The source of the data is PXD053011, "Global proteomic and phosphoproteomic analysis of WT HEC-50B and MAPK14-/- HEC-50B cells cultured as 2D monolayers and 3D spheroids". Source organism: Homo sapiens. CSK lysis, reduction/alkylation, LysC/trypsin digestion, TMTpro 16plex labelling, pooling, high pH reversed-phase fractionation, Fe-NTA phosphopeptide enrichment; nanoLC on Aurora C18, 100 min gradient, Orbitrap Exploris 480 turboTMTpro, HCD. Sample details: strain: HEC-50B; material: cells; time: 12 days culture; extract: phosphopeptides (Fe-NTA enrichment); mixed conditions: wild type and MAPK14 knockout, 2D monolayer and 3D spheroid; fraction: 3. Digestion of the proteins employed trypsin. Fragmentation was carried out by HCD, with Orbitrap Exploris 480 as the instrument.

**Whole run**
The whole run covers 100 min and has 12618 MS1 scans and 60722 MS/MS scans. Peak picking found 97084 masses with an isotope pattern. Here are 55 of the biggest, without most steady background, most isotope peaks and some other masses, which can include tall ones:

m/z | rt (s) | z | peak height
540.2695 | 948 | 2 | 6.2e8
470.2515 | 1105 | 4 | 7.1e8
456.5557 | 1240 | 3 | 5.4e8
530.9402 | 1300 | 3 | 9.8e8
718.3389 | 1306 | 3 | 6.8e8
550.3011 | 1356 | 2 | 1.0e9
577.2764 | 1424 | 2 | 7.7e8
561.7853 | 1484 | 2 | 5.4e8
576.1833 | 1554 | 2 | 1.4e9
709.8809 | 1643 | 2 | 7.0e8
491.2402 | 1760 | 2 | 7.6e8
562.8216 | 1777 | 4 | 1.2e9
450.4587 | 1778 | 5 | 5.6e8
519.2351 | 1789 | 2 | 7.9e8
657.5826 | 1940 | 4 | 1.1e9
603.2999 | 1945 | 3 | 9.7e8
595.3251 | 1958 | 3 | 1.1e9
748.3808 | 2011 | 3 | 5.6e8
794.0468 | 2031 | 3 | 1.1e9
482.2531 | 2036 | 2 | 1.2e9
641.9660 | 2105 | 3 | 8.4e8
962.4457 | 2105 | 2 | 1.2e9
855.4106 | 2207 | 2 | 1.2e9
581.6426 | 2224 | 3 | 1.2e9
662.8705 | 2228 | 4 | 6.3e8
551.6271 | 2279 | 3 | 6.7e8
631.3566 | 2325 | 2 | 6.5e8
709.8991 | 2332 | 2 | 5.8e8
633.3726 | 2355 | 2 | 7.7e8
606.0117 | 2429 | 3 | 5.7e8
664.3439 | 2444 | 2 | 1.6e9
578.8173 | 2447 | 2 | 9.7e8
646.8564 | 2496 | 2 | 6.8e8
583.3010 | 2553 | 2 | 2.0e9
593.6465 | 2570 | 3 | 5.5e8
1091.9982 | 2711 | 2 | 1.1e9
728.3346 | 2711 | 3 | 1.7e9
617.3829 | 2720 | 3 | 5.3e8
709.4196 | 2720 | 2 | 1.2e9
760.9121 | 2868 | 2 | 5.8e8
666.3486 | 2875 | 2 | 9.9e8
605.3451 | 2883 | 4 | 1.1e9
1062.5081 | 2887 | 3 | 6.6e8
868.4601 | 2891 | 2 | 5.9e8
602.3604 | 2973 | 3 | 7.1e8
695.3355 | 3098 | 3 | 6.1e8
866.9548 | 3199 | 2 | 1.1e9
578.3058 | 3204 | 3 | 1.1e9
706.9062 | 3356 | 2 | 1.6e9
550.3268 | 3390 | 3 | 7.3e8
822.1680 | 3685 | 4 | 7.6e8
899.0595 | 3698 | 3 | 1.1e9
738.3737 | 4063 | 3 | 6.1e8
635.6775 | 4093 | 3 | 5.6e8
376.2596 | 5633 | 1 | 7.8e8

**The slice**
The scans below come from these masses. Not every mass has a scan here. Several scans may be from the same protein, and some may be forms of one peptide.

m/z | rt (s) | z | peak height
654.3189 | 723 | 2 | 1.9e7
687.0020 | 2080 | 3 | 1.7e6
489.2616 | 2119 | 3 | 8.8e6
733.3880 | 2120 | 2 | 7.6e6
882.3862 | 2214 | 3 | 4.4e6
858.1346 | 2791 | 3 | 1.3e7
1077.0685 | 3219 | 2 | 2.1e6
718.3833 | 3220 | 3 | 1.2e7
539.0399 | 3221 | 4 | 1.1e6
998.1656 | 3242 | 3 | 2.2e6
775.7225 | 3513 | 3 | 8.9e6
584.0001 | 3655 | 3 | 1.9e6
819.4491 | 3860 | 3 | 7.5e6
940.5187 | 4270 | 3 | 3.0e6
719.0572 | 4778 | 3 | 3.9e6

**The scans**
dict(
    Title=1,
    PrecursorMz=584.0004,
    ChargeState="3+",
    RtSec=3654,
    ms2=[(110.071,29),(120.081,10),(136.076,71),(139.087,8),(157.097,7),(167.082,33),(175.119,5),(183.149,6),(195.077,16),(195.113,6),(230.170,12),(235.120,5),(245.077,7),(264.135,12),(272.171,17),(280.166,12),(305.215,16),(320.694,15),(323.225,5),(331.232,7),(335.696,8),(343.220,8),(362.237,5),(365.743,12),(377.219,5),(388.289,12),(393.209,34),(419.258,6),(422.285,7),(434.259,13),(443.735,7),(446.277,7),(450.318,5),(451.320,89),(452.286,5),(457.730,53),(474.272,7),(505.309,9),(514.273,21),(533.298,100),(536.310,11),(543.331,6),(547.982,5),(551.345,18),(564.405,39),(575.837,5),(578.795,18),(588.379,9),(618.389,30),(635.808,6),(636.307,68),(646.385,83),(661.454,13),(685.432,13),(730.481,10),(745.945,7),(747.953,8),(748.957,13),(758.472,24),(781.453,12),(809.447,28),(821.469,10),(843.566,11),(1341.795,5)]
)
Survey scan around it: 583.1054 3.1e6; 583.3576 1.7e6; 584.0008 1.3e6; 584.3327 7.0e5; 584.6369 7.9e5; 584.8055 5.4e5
Putative IDs:
- (tmtpro)-GGNIYIS(ph)PLK(tmtpro): 99%
From: Retinoblastoma-associated protein (RB1, P06400)
Fragment ions: 451.32 y1; 564.41 y2; 661.45 y3; 331.23 y3^2+; 362.24 b1; 419.26 b2; 533.30 b3; 646.39 b4; 809.45 b5; 730.48 y4-98; 365.74 y4-98^2+; 843.57 y5-98; 422.29 y5-98^2+; 505.31 a3; 618.39 a4; 781.45 a5; 551.35 prec-98^3+; 136.08 immonium Y; 305.22 intact tag

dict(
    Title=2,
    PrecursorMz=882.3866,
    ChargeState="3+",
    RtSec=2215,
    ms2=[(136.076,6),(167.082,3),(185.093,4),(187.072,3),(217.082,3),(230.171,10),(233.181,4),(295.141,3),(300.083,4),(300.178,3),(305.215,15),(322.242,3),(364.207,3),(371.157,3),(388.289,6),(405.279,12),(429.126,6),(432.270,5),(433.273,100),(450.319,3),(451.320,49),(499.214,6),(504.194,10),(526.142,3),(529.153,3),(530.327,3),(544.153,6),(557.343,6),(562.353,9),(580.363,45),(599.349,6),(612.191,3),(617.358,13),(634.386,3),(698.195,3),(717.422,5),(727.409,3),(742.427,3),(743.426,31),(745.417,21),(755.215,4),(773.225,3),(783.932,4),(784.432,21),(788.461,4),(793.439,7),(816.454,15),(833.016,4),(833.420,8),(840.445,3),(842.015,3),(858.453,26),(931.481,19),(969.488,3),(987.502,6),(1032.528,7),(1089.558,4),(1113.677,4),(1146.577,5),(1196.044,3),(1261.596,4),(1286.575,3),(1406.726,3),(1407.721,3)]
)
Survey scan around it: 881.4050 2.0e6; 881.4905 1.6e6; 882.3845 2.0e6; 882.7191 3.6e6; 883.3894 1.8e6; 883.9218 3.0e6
Putative IDs:
- (tmtpro)-QPSQADTGGDDS(ph)DEDYEK(tmtpro): 99%
From: SH3 domain-binding protein 2 (SH3BP2, P78314)
Fragment ions: 451.32 y1; 580.36 y2; 743.43 y3; 858.45 y4; 987.50 y5; 433.27 b1; 530.33 b2; 617.36 b3; 745.42 b4; 816.45 b5; 931.48 b6; 1032.53 b7; 1089.56 b8; 1146.58 b9; 1261.60 b10; 562.35 y2-18; 840.45 y4-18; 969.49 y5-18; 1286.58 y8-98; 599.35 b3-18; 727.41 b4-18; 405.28 a1; 717.42 a4; 788.46 a5; 167.08 int PS-18; 185.09 int PS; 187.07 int AD; 217.08 int DT; 499.21 int PSQAD; 136.08 immonium Y; 305.22 intact tag

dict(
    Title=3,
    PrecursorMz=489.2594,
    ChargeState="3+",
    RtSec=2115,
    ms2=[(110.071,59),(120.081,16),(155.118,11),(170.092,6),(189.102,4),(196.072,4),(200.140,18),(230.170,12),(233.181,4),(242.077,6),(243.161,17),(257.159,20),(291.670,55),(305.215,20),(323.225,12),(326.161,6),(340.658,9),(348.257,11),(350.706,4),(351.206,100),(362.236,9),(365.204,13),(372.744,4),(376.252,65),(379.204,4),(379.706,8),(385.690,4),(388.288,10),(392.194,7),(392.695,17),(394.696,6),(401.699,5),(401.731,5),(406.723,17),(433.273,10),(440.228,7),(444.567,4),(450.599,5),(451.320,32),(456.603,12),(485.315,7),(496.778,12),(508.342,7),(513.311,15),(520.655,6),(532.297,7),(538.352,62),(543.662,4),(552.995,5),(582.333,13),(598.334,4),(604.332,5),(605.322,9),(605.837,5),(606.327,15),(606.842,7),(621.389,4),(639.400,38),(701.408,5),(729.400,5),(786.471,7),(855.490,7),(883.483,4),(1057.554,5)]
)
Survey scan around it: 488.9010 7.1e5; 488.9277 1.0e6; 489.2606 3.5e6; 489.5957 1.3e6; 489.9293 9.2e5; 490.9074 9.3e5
Putative IDs:
- (tmtpro)-AHS(ph)FTSK(tmtpro): 90%
From: SH3 domain-binding protein 2 (SH3BP2, P78314)
Fragment ions: 451.32 y1; 538.35 y2; 639.40 y3; 786.47 y4; 376.25 b1; 513.31 b2; 257.16 b2^2+; 340.66 b3^2+; 621.39 y3-18; 855.49 y5-98; 496.78 y6-98^2+; 582.33 b3-98; 291.67 b3-98^2+; 729.40 b4-98; 365.20 b4-98^2+; 348.26 a1; 485.32 a2; 456.60 prec-98^3+; 110.07 immonium H; 120.08 immonium F; 305.22 intact tag

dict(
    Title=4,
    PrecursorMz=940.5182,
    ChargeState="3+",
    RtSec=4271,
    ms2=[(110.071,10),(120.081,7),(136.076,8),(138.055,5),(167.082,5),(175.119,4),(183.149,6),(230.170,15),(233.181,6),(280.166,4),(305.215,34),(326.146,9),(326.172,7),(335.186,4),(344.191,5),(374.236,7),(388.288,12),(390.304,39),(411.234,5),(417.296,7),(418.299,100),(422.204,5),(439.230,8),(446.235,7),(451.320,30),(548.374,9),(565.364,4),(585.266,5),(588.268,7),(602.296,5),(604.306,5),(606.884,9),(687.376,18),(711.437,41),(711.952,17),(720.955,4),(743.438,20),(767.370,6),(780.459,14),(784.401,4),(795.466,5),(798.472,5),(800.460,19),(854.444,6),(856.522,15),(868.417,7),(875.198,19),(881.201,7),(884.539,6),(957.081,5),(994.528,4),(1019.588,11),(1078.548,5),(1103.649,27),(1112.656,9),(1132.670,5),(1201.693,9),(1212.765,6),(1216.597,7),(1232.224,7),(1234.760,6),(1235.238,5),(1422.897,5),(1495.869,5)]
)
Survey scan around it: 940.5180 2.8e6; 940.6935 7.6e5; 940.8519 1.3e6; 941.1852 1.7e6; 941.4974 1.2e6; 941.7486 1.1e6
Putative IDs:
- (tmtpro)-IPGGNIYIS(ph)PLK(tmtpro)S(ph)PYK(tmtpro): 99%
From: Retinoblastoma-associated protein (RB1, P06400)
Fragment ions: 451.32 y1; 711.44 y3; 418.30 b1; 743.44 b5; 856.52 b6; 1019.59 b7; 1132.67 b8; 780.46 y4-98; 1212.77 y5-98; 606.88 y5-98^2+; 1422.90 y7-98; 711.95 y7-98^2+; 1201.69 b9-98; 390.30 a1; 326.15 int PGGN; 439.23 int PGGNI; 602.30 int PGGNIY; 136.08 immonium Y; 305.22 intact tag

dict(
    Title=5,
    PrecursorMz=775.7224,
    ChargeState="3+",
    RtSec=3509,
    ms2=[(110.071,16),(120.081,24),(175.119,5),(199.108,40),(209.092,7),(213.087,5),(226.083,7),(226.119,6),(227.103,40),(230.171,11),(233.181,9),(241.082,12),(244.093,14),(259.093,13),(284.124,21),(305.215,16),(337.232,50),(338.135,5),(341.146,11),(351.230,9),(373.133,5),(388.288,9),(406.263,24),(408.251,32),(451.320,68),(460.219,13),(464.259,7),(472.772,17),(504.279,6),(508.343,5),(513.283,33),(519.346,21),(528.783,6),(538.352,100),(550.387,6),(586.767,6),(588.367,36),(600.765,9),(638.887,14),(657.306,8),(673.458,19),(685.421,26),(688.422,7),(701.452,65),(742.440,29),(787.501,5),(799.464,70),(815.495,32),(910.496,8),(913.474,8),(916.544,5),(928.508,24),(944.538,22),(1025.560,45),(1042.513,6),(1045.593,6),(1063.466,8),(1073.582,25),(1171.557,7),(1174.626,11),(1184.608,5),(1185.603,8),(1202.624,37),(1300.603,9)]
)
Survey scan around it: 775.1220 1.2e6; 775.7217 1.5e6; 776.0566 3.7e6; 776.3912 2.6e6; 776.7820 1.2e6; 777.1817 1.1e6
Putative IDs:
- (tmtpro)-TLS(ph)INEEEPEGGFSK(tmtpro): 99%
From: Liprin-beta-2 (PPFIBP2, Q8ND30)
Fragment ions: 451.32 y1; 538.35 y2; 685.42 y3; 742.44 y4; 799.46 y5; 928.51 y6; 1025.56 y7; 513.28 y7^2+; 406.26 b1; 519.35 b2; 913.47 b5; 1042.51 b6; 1171.56 b7; 1300.60 b8; 910.50 y6-18; 504.28 y7-18^2+; 588.37 b3-98; 701.45 b4-98; 815.50 b5-98; 944.54 b6-98; 1073.58 b7-98; 1202.62 b8-98; 199.11 int EP-28; 209.09 int EP-18; 226.08 int NE-18; 227.10 int EP; 241.08 int EE-18; 244.09 int NE; 259.09 int EE; 284.12 int PEG; 341.15 int PEGG; 373.13 int NEE; 120.08 immonium F; 305.22 intact tag

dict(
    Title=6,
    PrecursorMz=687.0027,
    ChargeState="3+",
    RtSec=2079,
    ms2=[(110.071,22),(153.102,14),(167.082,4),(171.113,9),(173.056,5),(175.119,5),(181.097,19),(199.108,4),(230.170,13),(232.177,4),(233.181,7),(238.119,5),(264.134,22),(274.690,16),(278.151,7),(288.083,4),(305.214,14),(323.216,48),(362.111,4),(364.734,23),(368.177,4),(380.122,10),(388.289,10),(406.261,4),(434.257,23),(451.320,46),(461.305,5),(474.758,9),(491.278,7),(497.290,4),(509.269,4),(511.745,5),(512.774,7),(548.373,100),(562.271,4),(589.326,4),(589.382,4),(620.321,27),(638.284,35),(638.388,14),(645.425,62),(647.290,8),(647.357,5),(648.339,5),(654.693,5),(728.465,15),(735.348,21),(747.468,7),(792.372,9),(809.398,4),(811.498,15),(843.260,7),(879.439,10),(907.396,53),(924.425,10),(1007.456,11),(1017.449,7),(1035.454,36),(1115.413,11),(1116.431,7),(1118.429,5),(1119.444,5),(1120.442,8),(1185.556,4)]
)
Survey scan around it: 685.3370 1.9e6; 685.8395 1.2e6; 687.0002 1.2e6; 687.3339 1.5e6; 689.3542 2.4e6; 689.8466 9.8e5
Putative IDs:
- (tmtpro)-EGEDGDQPTT(ph)PPK(tmtpro): 98%
From: DNA ligase 1 (LIG1, P18858)
Fragment ions: 451.32 y1; 548.37 y2; 274.69 y2^2+; 645.43 y3; 323.22 y3^2+; 512.77 y6^2+; 434.26 b1; 491.28 b2; 620.32 b3; 735.35 b4; 792.37 b5; 907.40 b6; 1035.45 b7; 728.47 y4-98; 364.73 y4-98^2+; 1017.45 b7-18; 406.26 a1; 1007.46 a7; 171.11 int PT-28; 173.06 int DG; 181.10 int PT-18; 199.11 int PT; 288.08 int DGD; 362.11 int PTT(ph)-18; 380.12 int PTT(ph); 305.21 intact tag

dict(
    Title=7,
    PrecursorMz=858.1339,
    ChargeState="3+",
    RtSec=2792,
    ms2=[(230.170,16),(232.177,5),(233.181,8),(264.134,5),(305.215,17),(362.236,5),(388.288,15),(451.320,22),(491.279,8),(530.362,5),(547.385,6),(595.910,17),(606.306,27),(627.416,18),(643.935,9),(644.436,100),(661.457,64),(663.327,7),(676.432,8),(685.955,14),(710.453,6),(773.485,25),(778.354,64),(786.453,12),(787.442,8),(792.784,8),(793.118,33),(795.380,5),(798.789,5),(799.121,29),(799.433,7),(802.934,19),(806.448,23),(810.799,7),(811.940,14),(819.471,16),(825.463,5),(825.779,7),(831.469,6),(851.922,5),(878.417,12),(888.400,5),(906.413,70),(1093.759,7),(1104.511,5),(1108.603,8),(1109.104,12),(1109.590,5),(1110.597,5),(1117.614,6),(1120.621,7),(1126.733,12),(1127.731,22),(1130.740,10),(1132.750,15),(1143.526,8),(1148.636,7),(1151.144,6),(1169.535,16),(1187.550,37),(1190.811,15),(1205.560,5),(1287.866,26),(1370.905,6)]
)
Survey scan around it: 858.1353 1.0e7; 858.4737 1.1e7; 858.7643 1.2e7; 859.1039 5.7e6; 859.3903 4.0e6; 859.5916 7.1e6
Putative IDs:
- (tmtpro)-GEDGDQPTT(ph)PPK(tmtpro)PLK(tmtpro): 99%
From: DNA ligase 1 (LIG1, P18858)
Fragment ions: 451.32 y1; 661.46 y3; 1093.76 y4; 547.39 y4^2+; 1190.81 y5; 595.91 y5^2+; 1287.87 y6; 644.44 y6^2+; 362.24 b1; 491.28 b2; 606.31 b3; 663.33 b4; 778.35 b5; 906.41 b6; 1104.51 b8; 1370.91 y7-98; 685.96 y7-98^2+; 888.40 b6-18; 1187.55 b9-98; 878.42 a6; 530.36 int PK(tmtpro); 627.42 int PPK(tmtpro); 305.22 intact tag

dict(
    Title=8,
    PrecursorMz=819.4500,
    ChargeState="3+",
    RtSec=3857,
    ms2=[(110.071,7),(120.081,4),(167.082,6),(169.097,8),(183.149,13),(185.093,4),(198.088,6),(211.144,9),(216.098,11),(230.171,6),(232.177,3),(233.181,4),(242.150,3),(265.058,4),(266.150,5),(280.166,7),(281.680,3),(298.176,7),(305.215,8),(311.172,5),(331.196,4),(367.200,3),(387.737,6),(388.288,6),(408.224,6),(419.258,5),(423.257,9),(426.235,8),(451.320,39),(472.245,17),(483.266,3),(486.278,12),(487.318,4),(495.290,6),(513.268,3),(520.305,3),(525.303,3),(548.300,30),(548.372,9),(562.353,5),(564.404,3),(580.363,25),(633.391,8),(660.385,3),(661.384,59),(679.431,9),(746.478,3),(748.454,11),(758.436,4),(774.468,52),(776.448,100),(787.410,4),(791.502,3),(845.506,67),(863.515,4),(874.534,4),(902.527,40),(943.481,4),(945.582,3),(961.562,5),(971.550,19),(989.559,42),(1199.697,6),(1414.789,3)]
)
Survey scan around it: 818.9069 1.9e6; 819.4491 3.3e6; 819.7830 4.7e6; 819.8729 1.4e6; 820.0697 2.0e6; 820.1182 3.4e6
Putative IDs:
- (tmtpro)-NEIIQSPISQVPS(ph)VEK(tmtpro): 99%
From: Zinc finger FYVE domain-containing protein 16 (ZFYVE16, Q7Z3T8)
Fragment ions: 451.32 y1; 580.36 y2; 679.43 y3; 943.48 y5; 472.25 y5^2+; 419.26 b1; 548.30 b2; 661.38 b3; 774.47 b4; 902.53 b5; 989.56 b6; 1199.70 b8; 1414.79 b10; 562.35 y2-18; 281.68 y2-18^2+; 748.45 y4-98; 845.51 y5-98; 423.26 y5-98^2+; 513.27 y6-17^2+; 971.55 b6-18; 520.31 a2; 633.39 a3; 746.48 a4; 874.53 a5; 961.56 a6; 167.08 int SP-18; 183.15 int PI-28; 185.09 int SP; 198.09 int QS-18; 211.14 int PI; 216.10 int QS; 242.15 int IQ; 265.06 int PS(ph); 280.17 int SPI-18; 298.18 int SPI; 426.24 int IQSP; 525.30 int PISQV; 305.22 intact tag

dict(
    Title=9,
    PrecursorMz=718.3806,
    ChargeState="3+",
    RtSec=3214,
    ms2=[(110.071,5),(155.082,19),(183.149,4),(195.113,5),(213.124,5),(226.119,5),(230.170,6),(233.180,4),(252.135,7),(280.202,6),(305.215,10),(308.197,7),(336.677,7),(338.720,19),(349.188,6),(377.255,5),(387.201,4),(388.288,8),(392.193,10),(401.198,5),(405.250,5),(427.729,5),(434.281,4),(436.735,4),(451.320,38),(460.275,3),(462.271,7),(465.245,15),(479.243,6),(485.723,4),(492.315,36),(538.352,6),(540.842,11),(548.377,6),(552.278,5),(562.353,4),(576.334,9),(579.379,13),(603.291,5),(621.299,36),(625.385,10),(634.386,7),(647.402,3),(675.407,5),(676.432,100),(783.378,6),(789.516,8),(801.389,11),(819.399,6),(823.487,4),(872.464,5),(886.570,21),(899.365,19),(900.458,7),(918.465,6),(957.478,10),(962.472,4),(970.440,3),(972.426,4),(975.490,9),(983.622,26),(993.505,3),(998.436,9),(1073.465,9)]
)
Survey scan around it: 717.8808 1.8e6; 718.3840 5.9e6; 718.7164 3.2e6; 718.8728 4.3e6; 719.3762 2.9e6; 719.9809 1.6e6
Putative IDs:
- (tmtpro)-C(cam)SS(ph)PTVGPPPLPQK(tmtpro): 98%
From: Liprin-beta-2 (PPFIBP2, Q8ND30)
Fragment ions: 451.32 y1; 579.38 y2; 676.43 y3; 338.72 y3^2+; 789.52 y4; 886.57 y5; 983.62 y6; 492.32 y6^2+; 540.84 y7^2+; 465.25 b1; 552.28 b2; 1073.47 b7; 562.35 y2-17; 621.30 b3-98; 819.40 b5-98; 899.37 b5-18; 918.47 b6-98; 998.44 b6-18; 975.49 b7-98; 155.08 int GP; 195.11 int PP; 226.12 int PQ; 252.14 int GPP; 308.20 int PPL; 349.19 int GPPP; 405.25 int PPPL; 305.22 intact tag

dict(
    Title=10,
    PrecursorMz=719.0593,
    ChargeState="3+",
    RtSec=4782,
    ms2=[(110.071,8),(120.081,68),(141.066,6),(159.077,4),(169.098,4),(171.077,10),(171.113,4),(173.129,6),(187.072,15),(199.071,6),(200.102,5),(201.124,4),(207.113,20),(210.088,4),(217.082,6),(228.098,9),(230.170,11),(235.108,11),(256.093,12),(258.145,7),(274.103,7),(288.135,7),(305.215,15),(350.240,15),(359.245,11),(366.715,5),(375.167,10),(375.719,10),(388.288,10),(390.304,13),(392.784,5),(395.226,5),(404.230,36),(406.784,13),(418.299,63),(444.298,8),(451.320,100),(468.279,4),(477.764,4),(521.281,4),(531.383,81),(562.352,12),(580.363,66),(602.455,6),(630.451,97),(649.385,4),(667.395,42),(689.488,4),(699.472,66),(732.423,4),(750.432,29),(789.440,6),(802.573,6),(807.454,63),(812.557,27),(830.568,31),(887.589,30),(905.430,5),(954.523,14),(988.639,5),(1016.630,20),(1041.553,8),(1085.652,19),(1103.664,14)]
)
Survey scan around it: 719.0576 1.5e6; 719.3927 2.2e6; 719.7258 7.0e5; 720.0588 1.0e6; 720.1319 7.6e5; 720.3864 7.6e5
Putative IDs:
- (tmtpro)-ILVSIGESFGT(ph)SEK(tmtpro): 95%
- (tmtpro)-ILVSIGESFGTS(ph)EK(tmtpro): 5%
From: Retinoblastoma-associated protein (RB1, P06400)
Fragment ions, assuming the first: 451.32 y1; 580.36 y2; 667.40 y3; 905.43 y5; 418.30 b1; 531.38 b2; 630.45 b3; 830.57 b5; 887.59 b6; 1016.63 b7; 1103.66 b8; 562.35 y2-18; 649.39 y3-18; 750.43 y4-98; 375.72 y4-98^2+; 807.45 y5-98; 404.23 y5-98^2+; 954.52 y6-98; 477.76 y6-98^2+; 1041.55 y7-98; 521.28 y7-98^2+; 699.47 b4-18; 812.56 b5-18; 1085.65 b8-18; 390.30 a1; 602.46 a3; 802.57 a5; 988.64 a7; 159.08 int GE-28; 171.11 int IG; 173.13 int SI-28; 187.07 int GE; 199.07 int ES-18; 201.12 int SI; 207.11 int SF-28; 217.08 int ES; 235.11 int SF; 256.09 int GES-18; 258.15 int SIG; 274.10 int GES; 120.08 immonium F; 305.22 intact tag

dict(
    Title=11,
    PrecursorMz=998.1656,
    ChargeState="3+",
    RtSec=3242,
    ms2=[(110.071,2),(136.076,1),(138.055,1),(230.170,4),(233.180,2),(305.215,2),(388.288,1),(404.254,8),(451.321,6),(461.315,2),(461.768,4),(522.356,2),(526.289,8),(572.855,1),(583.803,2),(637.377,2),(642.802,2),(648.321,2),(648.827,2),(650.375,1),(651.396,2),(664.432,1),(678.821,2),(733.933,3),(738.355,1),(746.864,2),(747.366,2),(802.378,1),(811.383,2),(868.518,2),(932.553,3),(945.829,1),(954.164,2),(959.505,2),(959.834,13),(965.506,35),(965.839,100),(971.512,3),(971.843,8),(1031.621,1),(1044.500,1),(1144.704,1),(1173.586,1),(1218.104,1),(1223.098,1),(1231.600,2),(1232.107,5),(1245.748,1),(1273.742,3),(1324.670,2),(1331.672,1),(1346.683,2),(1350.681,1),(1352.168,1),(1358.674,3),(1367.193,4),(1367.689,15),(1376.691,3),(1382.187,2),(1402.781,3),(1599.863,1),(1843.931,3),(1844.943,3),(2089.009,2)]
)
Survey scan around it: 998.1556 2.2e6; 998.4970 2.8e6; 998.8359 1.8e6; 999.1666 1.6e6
Putative IDs:
- (tmtpro)-RTIQEVLEEQS(ph)EDEDREAK(tmtpro): 99%
From: DNA ligase 1 (LIG1, P18858)
Fragment ions: 451.32 y1; 522.36 y2; 651.40 y3; 404.25 y4^2+; 461.77 y5^2+; 526.29 y6^2+; 583.80 y7^2+; 648.32 y8^2+; 461.32 b1; 932.55 b5; 1031.62 b6; 1144.70 b7; 572.86 b7^2+; 1273.74 b8; 637.38 b8^2+; 1402.78 b9; 746.86 y10-98^2+; 811.38 y11-98^2+; 1599.86 b11-98; 1843.93 b13-98; 1044.50 b15-98^2+; 1245.75 a8; 965.51 prec-98^3+; 305.22 intact tag; 648.83 y8^2+ isotope; 747.37 y10-98^2+ isotope; 965.84 prec-98^3+ isotope; 1844.94 b13-98 isotope

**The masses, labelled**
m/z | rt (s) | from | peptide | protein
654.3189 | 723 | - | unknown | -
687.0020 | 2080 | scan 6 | (tmtpro)-EGEDGDQPTT(ph)PPK(tmtpro) | LIG1
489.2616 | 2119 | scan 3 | (tmtpro)-AHS(ph)FTSK(tmtpro) | SH3BP2
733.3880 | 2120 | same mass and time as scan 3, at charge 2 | (tmtpro)-AHS(ph)FTSK(tmtpro) | SH3BP2
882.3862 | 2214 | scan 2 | (tmtpro)-QPSQADTGGDDS(ph)DEDYEK(tmtpro) | SH3BP2
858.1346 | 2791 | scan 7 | (tmtpro)-GEDGDQPTT(ph)PPK(tmtpro)PLK(tmtpro) | LIG1
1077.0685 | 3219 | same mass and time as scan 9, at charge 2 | (tmtpro)-C(cam)SS(ph)PTVGPPPLPQK(tmtpro) | PPFIBP2
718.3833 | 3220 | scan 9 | (tmtpro)-C(cam)SS(ph)PTVGPPPLPQK(tmtpro) | PPFIBP2
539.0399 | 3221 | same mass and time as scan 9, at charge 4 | (tmtpro)-C(cam)SS(ph)PTVGPPPLPQK(tmtpro) | PPFIBP2
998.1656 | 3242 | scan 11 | (tmtpro)-RTIQEVLEEQS(ph)EDEDREAK(tmtpro) | LIG1
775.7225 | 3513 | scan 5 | (tmtpro)-TLS(ph)INEEEPEGGFSK(tmtpro) | PPFIBP2
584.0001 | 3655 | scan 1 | (tmtpro)-GGNIYIS(ph)PLK(tmtpro) | RB1
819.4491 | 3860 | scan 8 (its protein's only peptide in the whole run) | (tmtpro)-NEIIQSPISQVPS(ph)VEK(tmtpro) | ZFYVE16 (rests on one peptide)
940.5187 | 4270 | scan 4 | (tmtpro)-IPGGNIYIS(ph)PLK(tmtpro)S(ph)PYK(tmtpro) | RB1
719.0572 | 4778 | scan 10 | (tmtpro)-ILVSIGESFGT(ph)SEK(tmtpro) (site uncertain) | RB1

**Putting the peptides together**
- Scans 1, 4 and 10: 3 peptides of Retinoblastoma-associated protein (RB1, P06400). These scans cover residues 799-814 and 831-844 of its 928 residues.
- Scans 2 and 3: 2 peptides of SH3 domain-binding protein 2 (SH3BP2, P78314). These scans cover residues 223-229 and 433-450 of its 561 residues.
- Scans 5 and 9: 2 peptides of Liprin-beta-2 (PPFIBP2, Q8ND30). These scans cover residues 327-341 and 361-374 of its 876 residues.
- Scans 6, 7 and 11: 3 peptides of DNA ligase 1 (LIG1, P18858). These scans cover residues 131-149 and 174-189 of its 919 residues.